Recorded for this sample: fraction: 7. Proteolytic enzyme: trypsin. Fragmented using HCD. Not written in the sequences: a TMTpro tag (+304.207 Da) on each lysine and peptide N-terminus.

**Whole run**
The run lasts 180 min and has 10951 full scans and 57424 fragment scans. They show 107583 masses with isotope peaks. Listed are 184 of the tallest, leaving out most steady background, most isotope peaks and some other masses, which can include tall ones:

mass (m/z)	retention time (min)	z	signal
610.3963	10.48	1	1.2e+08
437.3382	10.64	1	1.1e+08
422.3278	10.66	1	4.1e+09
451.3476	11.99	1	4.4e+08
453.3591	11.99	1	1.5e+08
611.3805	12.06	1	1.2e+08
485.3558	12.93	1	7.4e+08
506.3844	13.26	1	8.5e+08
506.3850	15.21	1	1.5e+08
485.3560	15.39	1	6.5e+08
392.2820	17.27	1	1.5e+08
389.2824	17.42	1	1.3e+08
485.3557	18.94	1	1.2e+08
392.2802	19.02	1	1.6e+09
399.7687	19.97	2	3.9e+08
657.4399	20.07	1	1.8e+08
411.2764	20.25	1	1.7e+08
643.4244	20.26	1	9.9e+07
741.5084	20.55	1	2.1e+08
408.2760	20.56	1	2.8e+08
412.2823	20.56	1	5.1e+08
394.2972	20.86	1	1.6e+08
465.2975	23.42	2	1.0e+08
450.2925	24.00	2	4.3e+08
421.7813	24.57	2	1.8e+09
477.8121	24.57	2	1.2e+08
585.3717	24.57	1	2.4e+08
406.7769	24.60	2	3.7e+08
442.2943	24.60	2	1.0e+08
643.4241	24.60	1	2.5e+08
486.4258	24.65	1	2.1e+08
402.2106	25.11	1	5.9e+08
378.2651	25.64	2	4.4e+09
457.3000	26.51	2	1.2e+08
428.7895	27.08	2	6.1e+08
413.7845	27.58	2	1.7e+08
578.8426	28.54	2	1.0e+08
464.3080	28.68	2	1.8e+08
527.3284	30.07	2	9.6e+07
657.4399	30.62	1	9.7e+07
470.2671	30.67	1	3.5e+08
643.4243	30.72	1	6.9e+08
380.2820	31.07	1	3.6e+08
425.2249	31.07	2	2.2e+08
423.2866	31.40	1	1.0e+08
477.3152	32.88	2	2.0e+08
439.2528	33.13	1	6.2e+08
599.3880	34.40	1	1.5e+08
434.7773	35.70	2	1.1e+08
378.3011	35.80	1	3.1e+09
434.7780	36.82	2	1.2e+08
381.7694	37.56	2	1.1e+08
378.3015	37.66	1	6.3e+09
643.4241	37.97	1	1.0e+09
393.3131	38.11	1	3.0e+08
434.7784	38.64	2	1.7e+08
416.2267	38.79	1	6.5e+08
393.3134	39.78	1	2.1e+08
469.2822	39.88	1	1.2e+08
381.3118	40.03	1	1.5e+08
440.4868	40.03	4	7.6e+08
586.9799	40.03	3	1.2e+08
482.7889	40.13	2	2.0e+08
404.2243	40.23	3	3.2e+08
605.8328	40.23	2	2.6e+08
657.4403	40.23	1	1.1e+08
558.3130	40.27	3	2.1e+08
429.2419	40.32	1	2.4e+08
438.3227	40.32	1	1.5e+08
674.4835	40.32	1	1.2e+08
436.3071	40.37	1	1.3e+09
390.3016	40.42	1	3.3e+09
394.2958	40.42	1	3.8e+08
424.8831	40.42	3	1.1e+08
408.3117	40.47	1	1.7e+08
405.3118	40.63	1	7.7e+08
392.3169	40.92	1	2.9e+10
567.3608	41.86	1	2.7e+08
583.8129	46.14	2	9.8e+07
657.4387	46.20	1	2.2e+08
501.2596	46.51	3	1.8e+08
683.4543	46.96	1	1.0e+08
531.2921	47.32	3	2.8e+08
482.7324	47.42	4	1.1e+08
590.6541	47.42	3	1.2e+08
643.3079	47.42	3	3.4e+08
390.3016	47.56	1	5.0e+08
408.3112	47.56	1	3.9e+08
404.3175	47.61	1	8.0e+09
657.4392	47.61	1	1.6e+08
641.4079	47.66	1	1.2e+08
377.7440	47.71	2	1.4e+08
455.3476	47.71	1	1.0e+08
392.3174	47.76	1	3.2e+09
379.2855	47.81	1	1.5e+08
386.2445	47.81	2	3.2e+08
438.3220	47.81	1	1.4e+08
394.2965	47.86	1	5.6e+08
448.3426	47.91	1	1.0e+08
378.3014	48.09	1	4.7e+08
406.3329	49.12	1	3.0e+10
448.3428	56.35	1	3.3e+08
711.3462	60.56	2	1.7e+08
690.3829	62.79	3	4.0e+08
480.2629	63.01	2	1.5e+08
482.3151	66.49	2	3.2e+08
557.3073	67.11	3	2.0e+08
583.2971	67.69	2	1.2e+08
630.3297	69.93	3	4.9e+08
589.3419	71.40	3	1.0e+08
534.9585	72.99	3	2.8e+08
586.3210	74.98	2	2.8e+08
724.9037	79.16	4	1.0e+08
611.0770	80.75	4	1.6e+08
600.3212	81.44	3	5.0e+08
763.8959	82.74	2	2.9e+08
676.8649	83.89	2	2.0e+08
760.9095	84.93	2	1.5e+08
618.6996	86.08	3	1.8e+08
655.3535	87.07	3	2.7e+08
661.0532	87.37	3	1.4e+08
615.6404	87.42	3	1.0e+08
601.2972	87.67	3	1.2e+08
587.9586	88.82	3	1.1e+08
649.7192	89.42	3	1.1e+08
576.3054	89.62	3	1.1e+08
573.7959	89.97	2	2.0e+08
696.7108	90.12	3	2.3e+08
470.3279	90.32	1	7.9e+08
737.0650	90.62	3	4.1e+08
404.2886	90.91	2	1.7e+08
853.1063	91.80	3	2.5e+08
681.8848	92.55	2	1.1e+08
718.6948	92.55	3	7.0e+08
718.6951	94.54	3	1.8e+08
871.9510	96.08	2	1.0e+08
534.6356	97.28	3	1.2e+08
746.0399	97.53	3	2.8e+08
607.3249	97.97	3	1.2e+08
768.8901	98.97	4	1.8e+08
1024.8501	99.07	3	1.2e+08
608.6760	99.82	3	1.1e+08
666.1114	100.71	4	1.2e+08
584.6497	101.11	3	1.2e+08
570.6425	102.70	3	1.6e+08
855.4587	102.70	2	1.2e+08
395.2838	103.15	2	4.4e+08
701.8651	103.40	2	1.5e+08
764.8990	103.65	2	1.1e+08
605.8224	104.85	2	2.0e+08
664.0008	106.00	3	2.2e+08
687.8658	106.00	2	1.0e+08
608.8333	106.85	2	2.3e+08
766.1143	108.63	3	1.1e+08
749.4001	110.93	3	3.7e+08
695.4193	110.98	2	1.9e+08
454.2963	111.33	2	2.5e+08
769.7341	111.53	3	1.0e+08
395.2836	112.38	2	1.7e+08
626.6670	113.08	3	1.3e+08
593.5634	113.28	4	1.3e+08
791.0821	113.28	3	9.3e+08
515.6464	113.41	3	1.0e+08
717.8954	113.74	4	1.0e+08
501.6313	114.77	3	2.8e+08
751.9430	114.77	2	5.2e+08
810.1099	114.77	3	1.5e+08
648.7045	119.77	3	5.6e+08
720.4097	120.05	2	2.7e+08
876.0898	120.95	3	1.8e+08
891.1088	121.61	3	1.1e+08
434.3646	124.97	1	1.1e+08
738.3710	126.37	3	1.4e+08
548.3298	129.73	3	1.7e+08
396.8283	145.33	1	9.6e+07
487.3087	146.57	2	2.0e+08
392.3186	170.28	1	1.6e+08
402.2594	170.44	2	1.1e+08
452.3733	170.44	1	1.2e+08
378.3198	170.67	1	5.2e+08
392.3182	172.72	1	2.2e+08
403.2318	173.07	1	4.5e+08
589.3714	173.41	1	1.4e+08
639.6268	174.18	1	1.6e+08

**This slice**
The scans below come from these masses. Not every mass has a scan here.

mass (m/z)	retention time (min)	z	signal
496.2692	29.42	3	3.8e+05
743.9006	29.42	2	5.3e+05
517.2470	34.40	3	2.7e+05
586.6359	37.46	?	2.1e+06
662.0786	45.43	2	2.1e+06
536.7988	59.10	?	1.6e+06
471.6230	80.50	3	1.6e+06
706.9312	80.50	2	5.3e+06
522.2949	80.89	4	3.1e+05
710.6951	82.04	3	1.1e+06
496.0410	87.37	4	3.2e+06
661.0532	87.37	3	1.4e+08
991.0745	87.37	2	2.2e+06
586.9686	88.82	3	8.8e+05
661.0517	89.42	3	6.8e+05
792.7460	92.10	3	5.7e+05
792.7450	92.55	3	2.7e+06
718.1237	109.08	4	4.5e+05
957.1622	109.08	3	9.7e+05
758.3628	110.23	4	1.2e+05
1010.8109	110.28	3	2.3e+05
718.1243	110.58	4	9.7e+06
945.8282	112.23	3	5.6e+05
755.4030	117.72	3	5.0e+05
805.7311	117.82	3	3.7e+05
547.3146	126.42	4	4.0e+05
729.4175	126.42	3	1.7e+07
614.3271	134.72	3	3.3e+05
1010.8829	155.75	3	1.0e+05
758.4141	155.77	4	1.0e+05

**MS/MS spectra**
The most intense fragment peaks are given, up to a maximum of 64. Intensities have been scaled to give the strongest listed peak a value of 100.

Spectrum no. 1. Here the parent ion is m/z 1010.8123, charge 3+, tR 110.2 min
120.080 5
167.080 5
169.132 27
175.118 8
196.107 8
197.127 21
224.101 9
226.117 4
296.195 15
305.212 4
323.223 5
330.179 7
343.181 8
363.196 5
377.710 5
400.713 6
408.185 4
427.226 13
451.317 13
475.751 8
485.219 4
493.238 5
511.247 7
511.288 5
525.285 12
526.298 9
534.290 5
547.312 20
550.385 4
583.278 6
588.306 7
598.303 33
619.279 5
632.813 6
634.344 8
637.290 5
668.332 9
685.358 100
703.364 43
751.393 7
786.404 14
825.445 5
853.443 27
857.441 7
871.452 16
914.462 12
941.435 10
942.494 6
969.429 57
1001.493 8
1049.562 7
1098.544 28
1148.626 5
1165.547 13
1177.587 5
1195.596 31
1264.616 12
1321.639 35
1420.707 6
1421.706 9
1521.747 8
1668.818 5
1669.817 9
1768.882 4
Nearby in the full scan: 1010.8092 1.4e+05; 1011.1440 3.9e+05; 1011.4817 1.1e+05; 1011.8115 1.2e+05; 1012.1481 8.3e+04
Proposed sequence: GGGASS(+79.97)PAPVVFTVGS(+79.97)PPSGATPPQSTR - secure, 98%
Fragment matches:
* 685.358 = y6
* 969.429 = b8
* 703.364 = b6-H3PO4
* 1321.639 = y14-H3PO4
* 598.303 = y12^2+
* 1195.596 = y12
* 1098.544 = y11
* 169.132 = int PV-CO
* 197.127 = int PV
* 547.312 = b4
* 871.452 = b8-H3PO4
* 296.195 = int PVV
* 786.404 = y7
* 1165.547 = b10
* 914.462 = y9
* 1264.616 = b11
* 941.435 = a8
* 1421.706 = y15-H3PO4 13C
* 1669.817 = b15 13C
* 668.332 = y6-NH3
* 634.344 = b5
* 343.181 = y6^2+
* 175.118 = y1
* 1001.493 = y10
* 1521.747 = y16-H3PO4
* 511.247 = int PPQST
* 857.441 = y8
* 588.306 = y5
* 1420.707 = y15-H3PO4
* 632.813 = y13-H3PO4^2+
* 120.080 = imm(F)
* 363.196 = y3
* 1668.818 = b15
* 1177.587 = y12-H2O
* 226.117 = int PQ
* 305.212 = cleaved tag

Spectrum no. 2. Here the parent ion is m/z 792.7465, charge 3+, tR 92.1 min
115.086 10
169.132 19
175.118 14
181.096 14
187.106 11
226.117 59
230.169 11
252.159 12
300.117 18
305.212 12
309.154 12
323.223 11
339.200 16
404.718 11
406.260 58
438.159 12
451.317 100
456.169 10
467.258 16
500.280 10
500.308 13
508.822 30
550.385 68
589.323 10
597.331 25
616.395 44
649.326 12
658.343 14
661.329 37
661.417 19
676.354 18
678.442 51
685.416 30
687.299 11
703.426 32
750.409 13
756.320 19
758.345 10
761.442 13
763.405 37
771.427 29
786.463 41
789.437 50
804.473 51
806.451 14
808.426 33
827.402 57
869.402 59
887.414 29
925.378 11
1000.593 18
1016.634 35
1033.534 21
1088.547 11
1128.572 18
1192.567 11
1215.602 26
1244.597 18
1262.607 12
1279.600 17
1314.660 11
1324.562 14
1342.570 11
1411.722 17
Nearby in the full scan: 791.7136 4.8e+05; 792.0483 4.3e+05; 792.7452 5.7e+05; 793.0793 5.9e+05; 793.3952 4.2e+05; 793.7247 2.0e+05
Proposed sequence: SS(+79.97)QSLPSDSSPQLQVK - favoured, 70%; else S(+79.97)SQSLPSDSSPQLQVK - outside chance, 25%
Fragment matches, taking the likeliest candidate:
* 451.317 = y1
* 550.385 = y2
* 869.402 = b5-H2O
* 678.442 = y3
* 789.437 = b5-H3PO4
* 1016.634 = y6
* 508.822 = y6^2+
* 887.414 = b5
* 756.320 = b4-H2O
* 661.417 = y3-NH3
* 300.117 = int PSD
* 676.354 = b4-H3PO4
* 339.200 = int PQL
* 467.258 = int PQLQ
* 500.308 = y6-NH3^2+
* 1262.607 = b10-H3PO4
* 305.212 = cleaved tag
* 1088.547 = b8-H3PO4
* 1342.570 = b10-H2O
* 687.299 = b3
* 589.323 = b3-H3PO4

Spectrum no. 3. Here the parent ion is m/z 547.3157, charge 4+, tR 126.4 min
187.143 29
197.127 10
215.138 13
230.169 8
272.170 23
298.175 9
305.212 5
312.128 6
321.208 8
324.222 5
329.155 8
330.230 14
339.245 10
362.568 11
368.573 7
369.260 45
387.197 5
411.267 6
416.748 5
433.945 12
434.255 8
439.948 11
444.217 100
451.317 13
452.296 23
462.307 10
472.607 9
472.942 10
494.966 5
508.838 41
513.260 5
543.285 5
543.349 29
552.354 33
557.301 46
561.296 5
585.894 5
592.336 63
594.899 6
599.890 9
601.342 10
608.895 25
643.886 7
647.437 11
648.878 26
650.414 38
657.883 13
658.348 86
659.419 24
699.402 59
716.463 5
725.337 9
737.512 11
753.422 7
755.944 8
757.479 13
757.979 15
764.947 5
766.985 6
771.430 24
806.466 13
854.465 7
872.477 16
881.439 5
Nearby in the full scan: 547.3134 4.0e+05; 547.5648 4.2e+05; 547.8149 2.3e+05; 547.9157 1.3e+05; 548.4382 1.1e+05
Proposed sequence: KPS(+79.97)LSLTLTLGDRP - secure, 98%
Fragment matches:
* 444.217 = y4
* 658.348 = y6
* 592.336 = b5-H2O^2+
* 699.402 = b7-H2O^2+
* 557.301 = y5
* 369.260 = b1^2+
* 508.838 = b4-H3PO4^2+
* 552.354 = b5-H3PO4^2+
* 187.143 = int LT-CO
* 648.878 = b6-H2O^2+
* 608.895 = b6-H3PO4^2+
* 771.430 = y7
* 659.419 = b7-H3PO4^2+
* 452.296 = b3-H3PO4^2+
* 272.170 = y2
* 872.477 = y8
* 806.466 = b9-H2O^2+
* 657.883 = b6^2+
* 215.138 = int LT
* 737.512 = b1
* 197.127 = int LT-H2O
* 601.342 = b5^2+
* 329.155 = int GDR
* 755.944 = b8-H2O^2+
* 854.465 = y8-H2O
* 753.422 = y7-H2O
* 387.197 = y3
* 305.212 = cleaved tag
* 764.947 = b8^2+

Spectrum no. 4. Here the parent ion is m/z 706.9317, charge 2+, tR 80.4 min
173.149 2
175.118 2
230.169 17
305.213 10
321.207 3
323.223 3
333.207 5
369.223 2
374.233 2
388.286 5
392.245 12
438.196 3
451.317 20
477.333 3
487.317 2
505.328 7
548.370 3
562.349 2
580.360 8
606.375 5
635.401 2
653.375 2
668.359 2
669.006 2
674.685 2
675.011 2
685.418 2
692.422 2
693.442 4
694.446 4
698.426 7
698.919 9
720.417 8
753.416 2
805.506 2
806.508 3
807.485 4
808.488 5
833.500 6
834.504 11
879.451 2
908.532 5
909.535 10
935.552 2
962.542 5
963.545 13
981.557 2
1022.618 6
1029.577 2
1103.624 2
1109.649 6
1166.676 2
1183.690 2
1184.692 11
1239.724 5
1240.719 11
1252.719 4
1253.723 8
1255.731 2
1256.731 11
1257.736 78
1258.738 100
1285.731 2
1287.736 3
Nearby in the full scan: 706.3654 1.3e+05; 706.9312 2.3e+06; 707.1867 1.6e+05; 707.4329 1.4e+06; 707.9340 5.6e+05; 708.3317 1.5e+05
Proposed sequence: SITNLEK - secure, 98%
Fragment matches:
* 451.317 = y1
* 392.245 = b1
* 305.213 = cleaved tag
* 580.360 = y2
* 720.417 = b4
* 505.328 = b2
* 833.500 = b5
* 962.542 = b6
* 606.375 = b3
* 908.532 = y5
* 807.485 = y4
* 693.442 = y3
* 477.333 = a2
* 487.317 = b2-H2O
* 692.422 = a4
* 562.349 = y2-H2O
* 805.506 = a5

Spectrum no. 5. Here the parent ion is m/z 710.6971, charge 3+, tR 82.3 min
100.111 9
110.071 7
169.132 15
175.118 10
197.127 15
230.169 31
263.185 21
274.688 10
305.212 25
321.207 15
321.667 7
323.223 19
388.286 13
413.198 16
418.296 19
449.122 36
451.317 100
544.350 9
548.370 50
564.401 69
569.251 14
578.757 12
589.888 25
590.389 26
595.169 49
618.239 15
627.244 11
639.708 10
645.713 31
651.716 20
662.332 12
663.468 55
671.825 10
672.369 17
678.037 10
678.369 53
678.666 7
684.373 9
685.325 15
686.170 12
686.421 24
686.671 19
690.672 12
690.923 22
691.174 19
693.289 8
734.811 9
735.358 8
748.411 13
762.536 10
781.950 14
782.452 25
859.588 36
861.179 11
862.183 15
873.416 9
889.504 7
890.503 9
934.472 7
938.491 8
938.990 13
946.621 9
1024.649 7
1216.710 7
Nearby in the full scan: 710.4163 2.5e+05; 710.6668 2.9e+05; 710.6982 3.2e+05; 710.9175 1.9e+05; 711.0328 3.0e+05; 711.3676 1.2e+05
Proposed sequence: RT(+79.97)NS(+79.97)SSSSPVVLK - probable, 85%
Fragment matches:
* 451.317 = y1
* 564.401 = y2
* 663.468 = y3
* 859.588 = y5
* 305.212 = cleaved tag
* 413.198 = b4-H3PO4^2+
* 685.325 = b10-H3PO4^2+
* 627.244 = b8-H2O^2+
* 762.536 = y4
* 678.037 = parent-H3PO4^3+
* 544.350 = b2-H3PO4
* 946.621 = y6
* 321.667 = b2^2+

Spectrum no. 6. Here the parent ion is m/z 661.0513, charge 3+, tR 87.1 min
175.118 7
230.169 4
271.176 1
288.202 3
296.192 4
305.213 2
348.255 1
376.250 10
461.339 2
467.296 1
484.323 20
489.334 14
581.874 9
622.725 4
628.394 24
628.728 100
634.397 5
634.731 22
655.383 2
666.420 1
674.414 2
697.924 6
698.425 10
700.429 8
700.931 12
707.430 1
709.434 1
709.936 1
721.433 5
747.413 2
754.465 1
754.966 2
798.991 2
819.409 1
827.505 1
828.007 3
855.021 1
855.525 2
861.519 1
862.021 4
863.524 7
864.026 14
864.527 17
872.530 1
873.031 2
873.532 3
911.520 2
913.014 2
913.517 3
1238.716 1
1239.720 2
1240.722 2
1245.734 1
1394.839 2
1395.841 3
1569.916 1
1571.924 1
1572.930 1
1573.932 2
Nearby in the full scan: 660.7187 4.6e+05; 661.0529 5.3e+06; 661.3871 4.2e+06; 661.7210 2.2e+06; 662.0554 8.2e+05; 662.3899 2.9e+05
Proposed sequence: AIPSGKPAS(+79.97)PVLR - secure, 98%
Fragment matches:
* 628.394 = parent-H3PO4^3+
* 484.323 = y4
* 489.334 = b2
* 700.931 = b9-H3PO4^2+ 13C
* 376.250 = b1
* 581.874 = b6^2+
* 700.429 = b9-H3PO4^2+
* 175.118 = y1
* 697.924 = y11-H3PO4^2+
* 721.433 = y7-H3PO4
* 1395.841 = y11-H3PO4 13C
* 288.202 = y2
* 305.213 = cleaved tag
* 674.414 = int PSGK
* 1394.839 = y11-H3PO4
* 461.339 = a2
* 655.383 = parent-NH3^3+
* 348.255 = a1
* 819.409 = y7
* 271.176 = y2-NH3
* 467.296 = y4-NH3
* 754.465 = y12-H3PO4^2+

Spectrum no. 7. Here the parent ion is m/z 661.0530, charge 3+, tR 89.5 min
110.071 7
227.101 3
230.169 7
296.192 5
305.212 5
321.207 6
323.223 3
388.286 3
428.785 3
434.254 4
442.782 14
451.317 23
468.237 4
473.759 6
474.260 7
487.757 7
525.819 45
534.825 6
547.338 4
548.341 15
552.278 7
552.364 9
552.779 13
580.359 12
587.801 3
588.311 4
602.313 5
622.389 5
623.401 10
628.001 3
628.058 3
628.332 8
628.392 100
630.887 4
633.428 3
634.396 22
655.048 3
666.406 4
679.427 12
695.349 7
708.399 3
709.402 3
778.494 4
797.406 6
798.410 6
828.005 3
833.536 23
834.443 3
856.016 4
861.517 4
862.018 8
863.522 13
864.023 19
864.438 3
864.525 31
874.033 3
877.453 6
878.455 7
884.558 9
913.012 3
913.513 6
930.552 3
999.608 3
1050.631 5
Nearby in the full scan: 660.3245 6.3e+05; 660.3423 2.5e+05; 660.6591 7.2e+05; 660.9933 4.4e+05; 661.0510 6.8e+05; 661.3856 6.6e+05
Proposed sequence: LRPVNPS(+79.97)PLATK - favoured, 80%
Fragment matches:
* 628.392 = parent-H3PO4^3+
* 525.819 = b7-H3PO4^2+
* 833.536 = y5
* 451.317 = y1
* 442.782 = b5^2+
* 623.401 = y3
* 552.364 = y2
* 884.558 = b5
* 305.212 = cleaved tag
* 1050.631 = b7-H3PO4
* 666.406 = b10-H3PO4^2+
* 630.887 = b9-H3PO4^2+
* 655.048 = parent-H2O^3+
* 999.608 = y7-H3PO4

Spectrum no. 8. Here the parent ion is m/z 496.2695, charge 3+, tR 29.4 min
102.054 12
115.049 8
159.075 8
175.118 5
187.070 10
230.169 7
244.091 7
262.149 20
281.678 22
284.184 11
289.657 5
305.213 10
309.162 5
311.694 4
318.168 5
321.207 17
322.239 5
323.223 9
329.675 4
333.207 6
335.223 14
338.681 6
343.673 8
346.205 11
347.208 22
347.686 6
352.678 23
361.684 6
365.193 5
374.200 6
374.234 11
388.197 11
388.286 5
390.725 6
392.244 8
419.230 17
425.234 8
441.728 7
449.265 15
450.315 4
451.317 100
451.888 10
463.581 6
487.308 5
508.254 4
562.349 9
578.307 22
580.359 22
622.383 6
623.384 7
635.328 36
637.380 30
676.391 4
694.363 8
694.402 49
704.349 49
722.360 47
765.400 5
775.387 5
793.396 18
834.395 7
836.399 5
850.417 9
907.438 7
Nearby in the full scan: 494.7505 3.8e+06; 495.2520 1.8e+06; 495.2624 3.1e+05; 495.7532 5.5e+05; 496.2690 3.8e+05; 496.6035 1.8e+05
Proposed sequence: SGEGSAGGEK - secure, 99%
Fragment matches:
* 451.317 = y1
* 704.349 = b5-H2O
* 694.402 = y4
* 722.360 = b5
* 635.328 = b4
* 637.380 = y3
* 578.307 = b3
* 580.359 = y2
* 281.678 = y2-H2O^2+
* 793.396 = b6
* 449.265 = b2
* 102.054 = imm(E)
* 187.070 = int GE
* 305.213 = cleaved tag
* 562.349 = y2-H2O
* 850.417 = b7
* 159.075 = int SA
* 392.244 = b1
* 115.049 = int GG
* 694.363 = a5
* 244.091 = int GEG
* 907.438 = b8
* 765.400 = a6
* 775.387 = b6-H2O
* 676.391 = y4-H2O

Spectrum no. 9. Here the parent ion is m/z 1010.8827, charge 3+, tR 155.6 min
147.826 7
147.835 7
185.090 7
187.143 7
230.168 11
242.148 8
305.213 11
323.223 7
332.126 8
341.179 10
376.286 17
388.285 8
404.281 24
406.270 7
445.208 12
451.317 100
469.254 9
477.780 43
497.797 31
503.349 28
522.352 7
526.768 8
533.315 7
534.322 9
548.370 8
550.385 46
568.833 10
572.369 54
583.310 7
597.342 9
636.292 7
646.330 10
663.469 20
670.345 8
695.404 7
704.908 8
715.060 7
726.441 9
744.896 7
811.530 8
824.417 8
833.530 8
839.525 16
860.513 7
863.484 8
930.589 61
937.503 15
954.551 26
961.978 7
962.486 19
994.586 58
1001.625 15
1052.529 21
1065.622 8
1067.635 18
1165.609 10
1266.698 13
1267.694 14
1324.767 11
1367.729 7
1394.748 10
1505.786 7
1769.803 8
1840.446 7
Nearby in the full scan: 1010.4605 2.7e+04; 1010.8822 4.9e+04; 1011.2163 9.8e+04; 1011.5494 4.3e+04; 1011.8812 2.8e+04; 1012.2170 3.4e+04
Proposed sequence: VVS(+79.97)PGIDLSGLTLQSNAPSM(+15.99)LVK - secure, 99%
Fragment matches:
* 451.317 = y1
* 930.589 = y6-CH4SO
* 994.586 = y6
* 572.369 = b3-H3PO4
* 550.385 = y2
* 497.797 = y6^2+
* 503.349 = b2
* 954.551 = b7-H3PO4
* 404.281 = b1
* 1052.529 = b7
* 663.469 = y3
* 1067.635 = b8-H3PO4
* 376.286 = a1
* 839.525 = b6-H3PO4
* 1001.625 = y7-CH4SO
* 937.503 = b6
* 1267.694 = y9 13C
* 1266.698 = y9
* 445.208 = int PSM(+15.99)L
* 305.213 = cleaved tag
* 1324.767 = b11-H3PO4
* 1165.609 = b8
* 1394.748 = y10
* 726.441 = b5-H3PO4
* 670.345 = b3
* 242.148 = int LQ
* 833.530 = y5-CH4SO
* 824.417 = b5
* 332.126 = int PSM(+15.99)
* 1065.622 = y7
* 1505.786 = b12-H2O
* 185.090 = int PS
* 533.315 = y7^2+

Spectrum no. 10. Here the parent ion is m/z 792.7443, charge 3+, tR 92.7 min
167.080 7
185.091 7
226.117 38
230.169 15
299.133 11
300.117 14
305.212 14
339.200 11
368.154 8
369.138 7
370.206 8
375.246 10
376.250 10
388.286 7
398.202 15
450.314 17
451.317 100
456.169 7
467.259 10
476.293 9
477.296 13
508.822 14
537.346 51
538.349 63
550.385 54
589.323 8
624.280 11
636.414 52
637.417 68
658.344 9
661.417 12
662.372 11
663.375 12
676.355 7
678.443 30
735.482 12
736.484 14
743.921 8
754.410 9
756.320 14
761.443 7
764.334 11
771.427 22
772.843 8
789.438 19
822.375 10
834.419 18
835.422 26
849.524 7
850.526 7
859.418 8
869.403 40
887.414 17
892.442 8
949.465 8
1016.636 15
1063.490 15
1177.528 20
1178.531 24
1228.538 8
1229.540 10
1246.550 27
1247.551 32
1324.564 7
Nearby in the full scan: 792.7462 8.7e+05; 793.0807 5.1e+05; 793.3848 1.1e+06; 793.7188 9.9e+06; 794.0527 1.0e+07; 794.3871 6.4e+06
Proposed sequence: SS(+79.97)QSLPSDSSPQLQVK - favoured, 70%; else S(+79.97)SQSLPSDSSPQLQVK - outside chance, 20%
Fragment matches, taking the likeliest candidate:
* 451.317 = y1
* 550.385 = y2
* 869.403 = b5-H2O
* 678.443 = y3
* 789.438 = b5-H3PO4
* 887.414 = b5
* 1016.636 = y6
* 300.117 = int PSD
* 756.320 = b4-H2O
* 508.822 = y6^2+
* 305.212 = cleaved tag
* 661.417 = y3-NH3
* 339.200 = int PQL
* 467.259 = int PQLQ
* 370.206 = int QLQ
* 589.323 = b3-H3PO4
* 859.418 = a5
* 676.355 = b4-H3PO4

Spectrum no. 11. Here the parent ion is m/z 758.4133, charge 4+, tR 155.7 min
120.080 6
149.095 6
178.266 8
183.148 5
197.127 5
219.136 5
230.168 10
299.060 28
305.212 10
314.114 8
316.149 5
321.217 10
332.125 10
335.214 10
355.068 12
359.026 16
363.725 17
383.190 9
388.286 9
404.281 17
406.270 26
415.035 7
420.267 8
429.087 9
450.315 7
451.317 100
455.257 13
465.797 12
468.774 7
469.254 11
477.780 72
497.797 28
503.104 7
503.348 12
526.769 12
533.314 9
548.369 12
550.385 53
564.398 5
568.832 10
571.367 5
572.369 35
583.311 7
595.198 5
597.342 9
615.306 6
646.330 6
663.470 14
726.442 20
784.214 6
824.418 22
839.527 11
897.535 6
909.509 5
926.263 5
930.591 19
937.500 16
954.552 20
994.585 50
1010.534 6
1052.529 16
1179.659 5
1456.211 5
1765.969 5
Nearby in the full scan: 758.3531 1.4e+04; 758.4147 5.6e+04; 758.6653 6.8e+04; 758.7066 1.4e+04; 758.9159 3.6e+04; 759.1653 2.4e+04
Same neutral mass as scan 9, at another charge and at about the same time. Recurring here: that scan's b6, b7, y1, y2, y3, y6, y6^2+ and y7^2+.
Proposed sequence: VVS(+79.97)PGIDLSGLTLQSNAPSM(+15.99)LVK - secure, 99%
Fragment matches:
* 451.317 = y1
* 550.385 = y2
* 994.585 = y6
* 572.369 = b3-H3PO4
* 497.797 = y6^2+
* 824.418 = b5
* 954.552 = b7-H3PO4
* 726.442 = b5-H3PO4
* 930.591 = y6-CH4SO
* 404.281 = b1
* 937.500 = b6
* 1052.529 = b7
* 663.470 = y3
* 503.348 = b2
* 465.797 = y6-CH4SO^2+
* 839.527 = b6-H3PO4
* 332.125 = int PSM(+15.99)
* 305.212 = cleaved tag
* 533.314 = y7^2+
* 383.190 = int PGID
* 314.114 = int PSM(+15.99)-H2O
* 897.535 = y5
* 1179.659 = y8
* 909.509 = a6
* 316.149 = int DLS

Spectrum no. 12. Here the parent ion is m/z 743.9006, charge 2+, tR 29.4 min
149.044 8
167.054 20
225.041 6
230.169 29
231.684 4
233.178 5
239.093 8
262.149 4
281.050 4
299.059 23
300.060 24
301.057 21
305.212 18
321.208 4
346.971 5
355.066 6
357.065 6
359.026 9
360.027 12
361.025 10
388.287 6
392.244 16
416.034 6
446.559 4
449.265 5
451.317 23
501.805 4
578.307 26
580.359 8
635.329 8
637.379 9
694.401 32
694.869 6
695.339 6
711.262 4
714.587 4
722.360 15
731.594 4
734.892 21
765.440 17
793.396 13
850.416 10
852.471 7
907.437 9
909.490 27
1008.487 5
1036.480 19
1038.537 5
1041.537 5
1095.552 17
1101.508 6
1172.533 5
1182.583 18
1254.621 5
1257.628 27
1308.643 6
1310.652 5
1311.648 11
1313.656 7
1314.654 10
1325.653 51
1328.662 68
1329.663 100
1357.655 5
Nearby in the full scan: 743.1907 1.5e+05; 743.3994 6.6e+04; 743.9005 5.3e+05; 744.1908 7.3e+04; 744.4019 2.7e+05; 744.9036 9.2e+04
Same neutral mass as scan 8, at another charge and at about the same time. Recurring here: that scan's b5, b6, b7, b8, y1, y2, y3 and y4.
Proposed sequence: SGEGSAGGEK - secure, 99%
Fragment matches:
* 694.401 = y4
* 909.490 = y7
* 578.307 = b3
* 451.317 = y1
* 734.892 = parent-H2O^2+
* 1036.480 = b9
* 305.212 = cleaved tag
* 765.440 = y5
* 1095.552 = y9
* 392.244 = b1
* 722.360 = b5
* 793.396 = b6
* 850.416 = b7
* 637.379 = y3
* 907.437 = b8
* 580.359 = y2
* 635.329 = b4
* 852.471 = y6
* 449.265 = b2
* 1008.487 = a9
* 1038.537 = y8

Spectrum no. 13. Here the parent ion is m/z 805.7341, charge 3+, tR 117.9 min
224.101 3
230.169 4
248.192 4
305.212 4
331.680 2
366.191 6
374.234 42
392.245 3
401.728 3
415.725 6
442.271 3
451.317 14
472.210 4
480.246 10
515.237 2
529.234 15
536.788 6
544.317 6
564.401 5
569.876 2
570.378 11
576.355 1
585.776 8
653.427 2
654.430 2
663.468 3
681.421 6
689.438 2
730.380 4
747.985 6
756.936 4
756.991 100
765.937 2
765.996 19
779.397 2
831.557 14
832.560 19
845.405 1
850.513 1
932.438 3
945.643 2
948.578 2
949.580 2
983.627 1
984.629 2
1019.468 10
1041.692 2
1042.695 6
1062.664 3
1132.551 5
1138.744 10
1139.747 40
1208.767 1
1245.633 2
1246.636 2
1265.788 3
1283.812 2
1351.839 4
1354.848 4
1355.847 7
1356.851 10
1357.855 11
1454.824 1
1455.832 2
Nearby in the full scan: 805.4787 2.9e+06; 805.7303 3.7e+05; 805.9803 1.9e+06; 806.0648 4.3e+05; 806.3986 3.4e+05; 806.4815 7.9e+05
Proposed sequence: HYGS(+79.97)VELLISSDADGAIQR - secure, 98%
Fragment matches:
* 529.234 = b6^2+
* 1019.468 = y10
* 480.246 = b6-H3PO4^2+
* 585.776 = b7^2+
* 544.317 = y5
* 366.191 = b4-H3PO4^2+
* 536.788 = b7-H3PO4^2+
* 415.725 = b5-H3PO4^2+
* 1132.551 = y11
* 730.380 = y7
* 305.212 = cleaved tag
* 932.438 = y9
* 442.271 = b1
* 1246.636 = y12 13C
* 1245.633 = y12
* 331.680 = b3^2+
* 845.405 = y8

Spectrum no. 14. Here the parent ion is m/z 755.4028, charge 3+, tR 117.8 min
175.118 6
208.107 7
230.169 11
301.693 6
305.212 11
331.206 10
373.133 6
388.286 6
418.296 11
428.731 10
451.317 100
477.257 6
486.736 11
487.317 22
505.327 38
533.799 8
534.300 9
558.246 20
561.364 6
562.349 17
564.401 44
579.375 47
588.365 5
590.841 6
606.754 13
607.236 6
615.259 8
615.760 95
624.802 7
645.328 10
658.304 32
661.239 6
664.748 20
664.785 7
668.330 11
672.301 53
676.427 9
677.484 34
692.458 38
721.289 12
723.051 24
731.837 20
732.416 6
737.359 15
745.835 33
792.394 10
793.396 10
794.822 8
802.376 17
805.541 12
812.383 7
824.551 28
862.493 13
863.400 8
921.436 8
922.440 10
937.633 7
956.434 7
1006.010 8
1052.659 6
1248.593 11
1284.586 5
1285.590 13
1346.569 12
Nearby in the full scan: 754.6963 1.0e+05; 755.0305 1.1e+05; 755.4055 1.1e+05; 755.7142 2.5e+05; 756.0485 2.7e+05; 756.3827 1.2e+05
Proposed sequence: SLT(+79.97)GSGSQEDLLLQK - uncertain, 50%; else S(+79.97)LTGSGSQEDLLLQK - outside chance, 35%; else SLTGS(+79.97)GSQEDLLLQK - outside chance, 15%
Fragment matches, taking the likeliest candidate:
* 451.317 = y1
* 579.375 = y2
* 692.458 = y3
* 505.327 = b2
* 487.317 = b2-H2O
* 562.349 = y2-NH3
* 1346.569 = b10
* 805.541 = y4
* 305.212 = cleaved tag
* 668.330 = b3-H2O
* 1248.593 = b10-H3PO4
* 812.383 = b5-H2O
* 956.434 = b7-H2O
* 373.133 = int QED
* 561.364 = y2-H2O
* 732.416 = b5-H3PO4
* 588.365 = b3-H3PO4

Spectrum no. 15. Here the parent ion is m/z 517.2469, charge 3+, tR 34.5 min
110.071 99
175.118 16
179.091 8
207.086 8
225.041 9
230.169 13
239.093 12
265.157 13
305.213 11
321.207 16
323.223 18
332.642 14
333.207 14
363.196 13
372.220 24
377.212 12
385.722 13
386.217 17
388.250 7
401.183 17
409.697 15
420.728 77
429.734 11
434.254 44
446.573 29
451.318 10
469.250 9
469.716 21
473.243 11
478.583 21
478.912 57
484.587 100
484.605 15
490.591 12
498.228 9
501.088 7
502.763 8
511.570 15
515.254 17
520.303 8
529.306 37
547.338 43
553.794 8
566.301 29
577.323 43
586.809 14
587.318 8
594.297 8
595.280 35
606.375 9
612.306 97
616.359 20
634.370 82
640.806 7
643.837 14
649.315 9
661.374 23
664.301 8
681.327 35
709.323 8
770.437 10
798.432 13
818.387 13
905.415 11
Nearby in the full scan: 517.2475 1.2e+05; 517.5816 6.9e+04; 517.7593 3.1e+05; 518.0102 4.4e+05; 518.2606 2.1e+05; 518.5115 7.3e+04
Proposed sequence: ELSHS(+79.97)PPREN - secure, 99%
Fragment matches:
* 484.587 = parent-H3PO4^3+
* 110.071 = imm(H)
* 612.306 = y5
* 634.370 = b3
* 420.728 = b5-H3PO4^2+
* 434.254 = b1
* 547.338 = b2
* 595.280 = y5-NH3
* 681.327 = y6-H3PO4
* 469.716 = b5^2+
* 616.359 = b3-H2O
* 515.254 = y4
* 386.217 = b4^2+
* 511.570 = parent-NH3^3+
* 409.697 = y7-H3PO4^2+
* 818.387 = y7-H3PO4
* 377.212 = b4-H2O^2+
* 905.415 = y8-H3PO4
* 305.213 = cleaved tag
* 606.375 = a3
* 469.250 = b6-H3PO4^2+
* 498.228 = y4-NH3
* 594.297 = y5-H2O

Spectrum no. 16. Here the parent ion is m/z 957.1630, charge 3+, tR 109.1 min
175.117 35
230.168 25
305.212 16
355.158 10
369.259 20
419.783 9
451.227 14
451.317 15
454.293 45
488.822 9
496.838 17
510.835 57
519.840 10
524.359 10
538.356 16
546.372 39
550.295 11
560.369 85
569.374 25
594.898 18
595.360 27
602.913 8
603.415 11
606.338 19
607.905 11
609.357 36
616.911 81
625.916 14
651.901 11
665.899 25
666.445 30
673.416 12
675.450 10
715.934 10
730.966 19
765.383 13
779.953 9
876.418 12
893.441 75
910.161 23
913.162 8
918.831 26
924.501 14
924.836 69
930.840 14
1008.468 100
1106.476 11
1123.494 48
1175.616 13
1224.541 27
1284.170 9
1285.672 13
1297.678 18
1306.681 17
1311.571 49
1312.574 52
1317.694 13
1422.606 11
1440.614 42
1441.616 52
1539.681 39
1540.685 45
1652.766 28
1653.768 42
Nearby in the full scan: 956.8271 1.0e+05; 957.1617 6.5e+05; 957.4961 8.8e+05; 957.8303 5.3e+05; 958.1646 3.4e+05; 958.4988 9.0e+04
Proposed sequence: KTS(+79.97)LVIVESTDDQSQVFER - probable, 95%
Fragment matches:
* 1008.468 = y8
* 560.369 = b5-H3PO4^2+
* 616.911 = b6-H3PO4^2+
* 893.441 = y7
* 510.835 = b4-H3PO4^2+
* 1441.616 = y12 13C
* 1312.574 = y11 13C
* 1311.571 = y11
* 1123.494 = y9
* 454.293 = b3-H3PO4^2+
* 1540.685 = y13 13C
* 1653.768 = y14 13C
* 1440.614 = y12
* 1539.681 = y13
* 609.357 = b5^2+
* 175.117 = y1
* 666.445 = b7-H3PO4^2+
* 1652.766 = y14
* 1224.541 = y10
* 665.899 = b6^2+
* 369.259 = b1^2+
* 730.966 = b8-H3PO4^2+
* 305.212 = cleaved tag
* 451.227 = y3
* 924.501 = parent-H3PO4^3+
* 765.383 = y6
* 876.418 = y15^2+
* 1422.606 = y12-H2O
* 1106.476 = y9-NH3
* 550.295 = y4
* 419.783 = b2^2+
* 779.953 = b8^2+

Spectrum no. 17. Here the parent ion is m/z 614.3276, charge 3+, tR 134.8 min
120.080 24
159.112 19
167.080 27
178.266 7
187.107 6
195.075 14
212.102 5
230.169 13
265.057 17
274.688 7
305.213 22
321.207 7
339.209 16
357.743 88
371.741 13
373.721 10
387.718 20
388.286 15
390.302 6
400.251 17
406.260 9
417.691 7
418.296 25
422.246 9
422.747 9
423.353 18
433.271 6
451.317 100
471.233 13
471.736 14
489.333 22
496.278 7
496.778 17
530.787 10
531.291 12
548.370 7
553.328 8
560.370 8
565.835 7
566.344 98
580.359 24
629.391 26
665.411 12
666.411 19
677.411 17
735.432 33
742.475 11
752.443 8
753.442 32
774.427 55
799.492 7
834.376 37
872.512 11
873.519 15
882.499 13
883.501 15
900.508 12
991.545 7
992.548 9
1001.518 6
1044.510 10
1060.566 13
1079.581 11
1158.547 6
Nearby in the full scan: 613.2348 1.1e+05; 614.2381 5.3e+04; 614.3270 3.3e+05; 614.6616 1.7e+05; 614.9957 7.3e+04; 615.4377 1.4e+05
Proposed sequence: TFLSFPS(+79.97)PEK - secure, 99%
Fragment matches:
* 451.317 = y1
* 735.432 = b4-H2O
* 753.442 = b4
* 120.080 = imm(F)
* 580.359 = y2
* 305.213 = cleaved tag
* 666.411 = b3
* 677.411 = y3
* 339.209 = y3^2+
* 471.736 = y5^2+ 13C
* 471.233 = y5^2+
* 882.499 = b5-H2O
* 900.508 = b5
* 872.512 = a5
* 373.721 = y4-H3PO4^2+
* 422.747 = y5-H3PO4^2+ 13C
* 406.260 = b1
* 422.246 = y5-H3PO4^2+
* 553.328 = b2

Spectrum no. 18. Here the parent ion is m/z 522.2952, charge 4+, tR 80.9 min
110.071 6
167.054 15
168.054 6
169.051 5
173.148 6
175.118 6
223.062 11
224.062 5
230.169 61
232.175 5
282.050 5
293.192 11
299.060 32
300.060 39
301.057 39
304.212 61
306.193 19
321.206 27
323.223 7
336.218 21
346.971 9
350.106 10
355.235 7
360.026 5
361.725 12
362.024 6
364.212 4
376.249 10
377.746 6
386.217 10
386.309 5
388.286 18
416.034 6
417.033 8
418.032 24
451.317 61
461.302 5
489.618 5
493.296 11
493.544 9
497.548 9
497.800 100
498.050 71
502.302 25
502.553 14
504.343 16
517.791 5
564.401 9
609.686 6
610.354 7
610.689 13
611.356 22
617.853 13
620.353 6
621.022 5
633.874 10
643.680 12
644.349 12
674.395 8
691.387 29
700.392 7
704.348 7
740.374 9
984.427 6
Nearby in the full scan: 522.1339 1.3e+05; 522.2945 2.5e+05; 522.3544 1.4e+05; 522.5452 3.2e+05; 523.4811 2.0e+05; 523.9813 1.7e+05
Proposed sequence: RPT(+79.97)LGVQLDDKR - uncertain, 45%
Fragment matches:
* 497.800 = parent-H3PO4^4+
* 498.050 = parent-H3PO4^4+ 13C
* 304.212 = y2^2+
* 691.387 = b10-H3PO4^2+
* 321.206 = b3-H3PO4^2+
* 617.853 = y8^2+
* 361.725 = y3^2+
* 633.874 = b9-H3PO4^2+
* 740.374 = b10^2+
* 674.395 = y9^2+
* 175.118 = y1
* 377.746 = b4-H3PO4^2+
* 517.791 = parent-H2O^4+

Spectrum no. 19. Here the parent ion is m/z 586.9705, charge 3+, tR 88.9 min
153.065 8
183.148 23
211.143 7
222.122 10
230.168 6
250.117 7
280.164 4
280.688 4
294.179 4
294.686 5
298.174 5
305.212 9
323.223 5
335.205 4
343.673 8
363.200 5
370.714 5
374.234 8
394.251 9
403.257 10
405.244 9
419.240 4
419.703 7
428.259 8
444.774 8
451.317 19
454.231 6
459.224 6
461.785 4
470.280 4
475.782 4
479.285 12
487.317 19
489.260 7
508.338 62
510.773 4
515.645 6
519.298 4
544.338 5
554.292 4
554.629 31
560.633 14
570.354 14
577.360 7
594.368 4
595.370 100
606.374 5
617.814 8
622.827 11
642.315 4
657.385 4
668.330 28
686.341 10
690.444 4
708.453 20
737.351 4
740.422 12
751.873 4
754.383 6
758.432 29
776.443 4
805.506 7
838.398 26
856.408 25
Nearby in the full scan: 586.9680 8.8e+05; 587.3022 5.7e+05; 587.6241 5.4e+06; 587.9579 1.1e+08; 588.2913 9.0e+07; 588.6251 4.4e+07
Proposed sequence: S(+79.97)ITST(+79.97)PLSGK - favoured, 80%; else S(+79.97)ITS(+79.97)TPLSGK - outside chance, 10%
Fragment matches, taking the likeliest candidate:
* 595.370 = y3
* 508.338 = y2
* 668.330 = b3-H2O
* 856.408 = b5-H3PO4
* 183.148 = int PL-CO
* 708.453 = y4
* 451.317 = y1
* 487.317 = b2-H3PO4
* 403.257 = y5^2+
* 686.341 = b3
* 394.251 = y5-H2O^2+
* 305.212 = cleaved tag
* 444.774 = y6-H3PO4^2+
* 211.143 = int PL
* 805.506 = y5
* 577.360 = y3-H2O
* 298.174 = int PLS
* 280.164 = int PLS-H2O
* 690.444 = y4-H2O

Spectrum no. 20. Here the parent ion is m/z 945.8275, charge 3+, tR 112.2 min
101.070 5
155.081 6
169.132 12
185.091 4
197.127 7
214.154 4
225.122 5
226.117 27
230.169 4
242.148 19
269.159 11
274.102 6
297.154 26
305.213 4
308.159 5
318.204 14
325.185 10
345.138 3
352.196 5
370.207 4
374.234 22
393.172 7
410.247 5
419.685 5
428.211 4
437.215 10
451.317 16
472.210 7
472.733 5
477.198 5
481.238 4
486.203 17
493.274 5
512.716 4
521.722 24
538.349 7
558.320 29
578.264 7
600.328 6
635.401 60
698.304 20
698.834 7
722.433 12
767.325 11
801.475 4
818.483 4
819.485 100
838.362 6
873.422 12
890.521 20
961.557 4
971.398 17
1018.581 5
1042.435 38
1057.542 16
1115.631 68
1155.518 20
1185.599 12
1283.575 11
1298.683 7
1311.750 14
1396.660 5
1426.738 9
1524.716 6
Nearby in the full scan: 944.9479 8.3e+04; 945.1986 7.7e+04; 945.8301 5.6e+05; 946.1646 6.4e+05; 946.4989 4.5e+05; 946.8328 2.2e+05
Proposed sequence: S(+79.97)PESADALQLQPVPGAAPSPSK - secure, 99%
Fragment matches:
* 819.485 = y5
* 1115.631 = y9
* 635.401 = y3
* 1042.435 = b7
* 558.320 = y9^2+
* 226.117 = int QP
* 297.154 = int PGAA
* 698.304 = b3
* 890.521 = y6
* 1155.518 = b8
* 242.148 = int LQ
* 971.398 = b6
* 1057.542 = b8-H3PO4
* 451.317 = y1
* 1311.750 = y11
* 318.204 = y3^2+
* 169.132 = int PV-CO
* 873.422 = b6-H3PO4
* 722.433 = y4
* 1185.599 = b9-H3PO4
* 1283.575 = b9
* 767.325 = b4-H2O
* 325.185 = int QPV
* 1426.738 = b11-H3PO4
* 472.210 = b1
* 1298.683 = b10-H3PO4
* 197.127 = int PV
* 538.349 = y2
* 838.362 = b5-H2O
* 1524.716 = b11
* 274.102 = int SAD
* 155.081 = int PG
* 600.328 = b3-H3PO4
* 410.247 = y5^2+
* 1396.660 = b10
* 101.070 = imm(Q)
* 493.274 = int PVPGAA
* 1018.581 = y8
* 305.213 = cleaved tag
* 370.207 = int QLQ
* 801.475 = y5-H2O
* 481.238 = int PGAAPS
* 428.211 = int DALQ
* 185.091 = int PS
* 961.557 = y7
* 214.154 = int LQ-CO
* 345.138 = int SADA

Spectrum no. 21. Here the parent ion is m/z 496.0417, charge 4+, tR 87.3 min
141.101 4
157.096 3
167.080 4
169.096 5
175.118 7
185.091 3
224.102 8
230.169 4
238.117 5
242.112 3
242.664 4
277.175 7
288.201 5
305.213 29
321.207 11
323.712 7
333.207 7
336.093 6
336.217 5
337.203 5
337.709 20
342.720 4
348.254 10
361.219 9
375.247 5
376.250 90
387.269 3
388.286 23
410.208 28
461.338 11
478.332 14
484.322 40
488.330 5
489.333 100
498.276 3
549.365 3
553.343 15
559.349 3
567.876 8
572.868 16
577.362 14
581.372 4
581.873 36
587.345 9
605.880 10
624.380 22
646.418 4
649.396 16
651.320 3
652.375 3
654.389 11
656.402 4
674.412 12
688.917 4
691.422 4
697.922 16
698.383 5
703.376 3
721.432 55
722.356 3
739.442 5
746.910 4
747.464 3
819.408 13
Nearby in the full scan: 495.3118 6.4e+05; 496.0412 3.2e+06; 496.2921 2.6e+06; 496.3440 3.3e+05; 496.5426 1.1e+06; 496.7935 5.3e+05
Same neutral mass as scan 6, in a different charge state and at about the same time. Recurring here: that scan's b1, b2, b6^2+, y1, y2, y4 and y7.
Proposed sequence: AIPSGKPAS(+79.97)PVLR - secure, 99%
Fragment matches:
* 489.333 = b2
* 376.250 = b1
* 721.432 = y7-H3PO4
* 484.322 = y4
* 581.873 = b6^2+
* 305.213 = cleaved tag
* 410.208 = y7^2+
* 624.380 = y6-H3PO4
* 697.922 = y11-H3PO4^2+
* 572.868 = b6-H2O^2+
* 649.396 = y10-H3PO4^2+
* 553.343 = y5-H3PO4
* 577.362 = int SGK
* 819.408 = y7
* 674.412 = int PSGK
* 461.338 = a2
* 348.254 = a1
* 605.880 = y9-H3PO4^2+
* 361.219 = y7-H3PO4^2+
* 224.102 = int PSG-H2O
* 175.118 = y1
* 277.175 = y5-H3PO4^2+
* 336.093 = int PAS(+79.97)
* 169.096 = int PA
* 698.383 = y10^2+
* 288.201 = y2
* 746.910 = y11^2+
* 167.080 = int PS-H2O
* 141.101 = int PA-CO
* 242.664 = y4^2+
* 242.112 = int PSG
* 722.356 = y6
* 651.320 = y5
* 157.096 = int PS-CO
* 185.091 = int PS
* 559.349 = int SGK-H2O
* 498.276 = y11^3+
* 387.269 = y3

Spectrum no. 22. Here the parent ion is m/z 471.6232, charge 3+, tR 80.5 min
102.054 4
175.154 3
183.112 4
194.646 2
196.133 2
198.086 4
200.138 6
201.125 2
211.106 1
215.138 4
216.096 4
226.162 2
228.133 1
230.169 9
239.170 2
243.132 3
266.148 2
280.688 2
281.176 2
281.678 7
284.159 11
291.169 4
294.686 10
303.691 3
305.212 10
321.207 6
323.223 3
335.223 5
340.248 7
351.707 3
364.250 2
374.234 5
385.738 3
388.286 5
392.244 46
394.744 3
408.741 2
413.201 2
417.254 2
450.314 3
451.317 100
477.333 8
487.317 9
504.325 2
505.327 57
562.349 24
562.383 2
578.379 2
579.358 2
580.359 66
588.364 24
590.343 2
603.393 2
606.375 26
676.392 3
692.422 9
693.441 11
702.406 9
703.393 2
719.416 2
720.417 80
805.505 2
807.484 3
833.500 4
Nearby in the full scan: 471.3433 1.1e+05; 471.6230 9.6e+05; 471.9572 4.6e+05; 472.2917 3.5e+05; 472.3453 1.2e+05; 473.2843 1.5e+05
The same neutral mass as scan 4, in a different charge state and at about the same time. The peaks in common include scan 4's b2, b3, b4, b5, y1, y2, y3 and y4.
Proposed sequence: SITNLEK - secure, 98%
Fragment matches:
* 451.317 = y1
* 720.417 = b4
* 580.359 = y2
* 505.327 = b2
* 392.244 = b1
* 606.375 = b3
* 588.364 = b3-H2O
* 562.349 = y2-H2O
* 693.441 = y3
* 305.212 = cleaved tag
* 692.422 = a4
* 487.317 = b2-H2O
* 702.406 = b4-H2O
* 477.333 = a2
* 281.678 = y2-H2O^2+
* 200.138 = int NL-CO
* 198.086 = int TN-H2O
* 216.096 = int TN
* 102.054 = imm(E)
* 833.500 = b5
* 215.138 = int IT
* 243.132 = int LE
* 807.484 = y4
* 578.379 = a3
* 226.162 = y1^2+
* 703.393 = b4-NH3
* 364.250 = a1
* 805.505 = a5
* 228.133 = int NL

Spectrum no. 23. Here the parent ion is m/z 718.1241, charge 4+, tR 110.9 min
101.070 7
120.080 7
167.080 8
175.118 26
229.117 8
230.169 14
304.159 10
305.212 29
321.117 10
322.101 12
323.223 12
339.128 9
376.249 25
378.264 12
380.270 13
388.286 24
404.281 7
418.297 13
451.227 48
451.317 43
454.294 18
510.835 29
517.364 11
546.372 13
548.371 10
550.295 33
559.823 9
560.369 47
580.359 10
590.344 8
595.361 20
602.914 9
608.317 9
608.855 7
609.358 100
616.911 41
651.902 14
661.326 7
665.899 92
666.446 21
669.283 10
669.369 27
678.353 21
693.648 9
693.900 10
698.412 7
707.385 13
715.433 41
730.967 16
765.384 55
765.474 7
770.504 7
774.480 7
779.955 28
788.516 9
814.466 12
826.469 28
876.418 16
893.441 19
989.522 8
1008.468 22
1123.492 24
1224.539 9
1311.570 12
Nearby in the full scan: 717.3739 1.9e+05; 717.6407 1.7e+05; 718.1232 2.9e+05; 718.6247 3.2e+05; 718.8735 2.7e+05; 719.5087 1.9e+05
The same neutral mass as scan 16, at another charge, but 2 min later. Recurring here: that scan's y4, y6, y7, y8, y9, y10, y11 and y15^2+.
Proposed sequence: KTS(+79.97)LVIVESTDDQSQVFER - favoured, 65%; else KT(+79.97)SLVIVESTDDQSQVFER - outside chance, 35%
Fragment matches, taking the likeliest candidate:
* 609.358 = b5^2+
* 665.899 = b6^2+
* 765.384 = y6
* 451.227 = y3
* 560.369 = b5-H3PO4^2+
* 715.433 = b7^2+
* 616.911 = b6-H3PO4^2+
* 550.295 = y4
* 510.835 = b4-H3PO4^2+
* 305.212 = cleaved tag
* 779.955 = b8^2+
* 175.118 = y1
* 1123.492 = y9
* 1008.468 = y8
* 666.446 = b7-H3PO4^2+
* 678.353 = y5
* 893.441 = y7
* 454.294 = b3-H3PO4^2+
* 730.967 = b8-H3PO4^2+
* 876.418 = y15^2+
* 1311.570 = y11
* 814.466 = b9-H2O^2+
* 304.159 = y2
* 559.823 = b4^2+
* 1224.539 = y10
* 229.117 = int VE
* 101.070 = imm(Q)
* 120.080 = imm(F)
* 661.326 = y5-NH3
* 774.480 = b9-H3PO4^2+

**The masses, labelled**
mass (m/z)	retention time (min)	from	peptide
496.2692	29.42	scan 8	SGEGSAGGEK
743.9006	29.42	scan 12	SGEGSAGGEK
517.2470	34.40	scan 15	ELSHS(+79.97)PPREN
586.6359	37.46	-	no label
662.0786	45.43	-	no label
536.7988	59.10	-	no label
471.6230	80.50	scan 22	SITNLEK
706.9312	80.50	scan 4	SITNLEK
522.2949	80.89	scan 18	RPT(+79.97)LGVQLDDKR (only a guess)
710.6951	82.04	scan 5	RT(+79.97)NS(+79.97)SSSSPVVLK
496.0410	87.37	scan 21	AIPSGKPAS(+79.97)PVLR
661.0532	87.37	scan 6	AIPSGKPAS(+79.97)PVLR
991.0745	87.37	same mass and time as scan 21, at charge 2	AIPSGKPAS(+79.97)PVLR
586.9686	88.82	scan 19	S(+79.97)ITST(+79.97)PLSGK (site uncertain)
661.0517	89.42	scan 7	LRPVNPS(+79.97)PLATK (uncertain)
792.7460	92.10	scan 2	SS(+79.97)QSLPSDSSPQLQVK (site uncertain)
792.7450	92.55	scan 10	SS(+79.97)QSLPSDSSPQLQVK (site uncertain)
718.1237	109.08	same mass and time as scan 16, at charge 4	KTS(+79.97)LVIVESTDDQSQVFER
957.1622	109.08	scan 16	KTS(+79.97)LVIVESTDDQSQVFER
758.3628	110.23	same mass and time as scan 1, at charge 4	GGGASS(+79.97)PAPVVFTVGS(+79.97)PPSGATPPQSTR
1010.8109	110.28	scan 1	GGGASS(+79.97)PAPVVFTVGS(+79.97)PPSGATPPQSTR
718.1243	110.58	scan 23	KTS(+79.97)LVIVESTDDQSQVFER (site uncertain)
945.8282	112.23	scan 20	S(+79.97)PESADALQLQPVPGAAPSPSK
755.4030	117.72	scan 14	SLT(+79.97)GSGSQEDLLLQK (site uncertain)
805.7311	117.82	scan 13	HYGS(+79.97)VELLISSDADGAIQR
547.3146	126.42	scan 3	KPS(+79.97)LSLTLTLGDRP
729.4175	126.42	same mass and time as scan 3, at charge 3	KPS(+79.97)LSLTLTLGDRP
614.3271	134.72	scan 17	TFLSFPS(+79.97)PEK
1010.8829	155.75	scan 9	VVS(+79.97)PGIDLSGLTLQSNAPSM(+15.99)LVK
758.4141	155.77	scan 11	VVS(+79.97)PGIDLSGLTLQSNAPSM(+15.99)LVK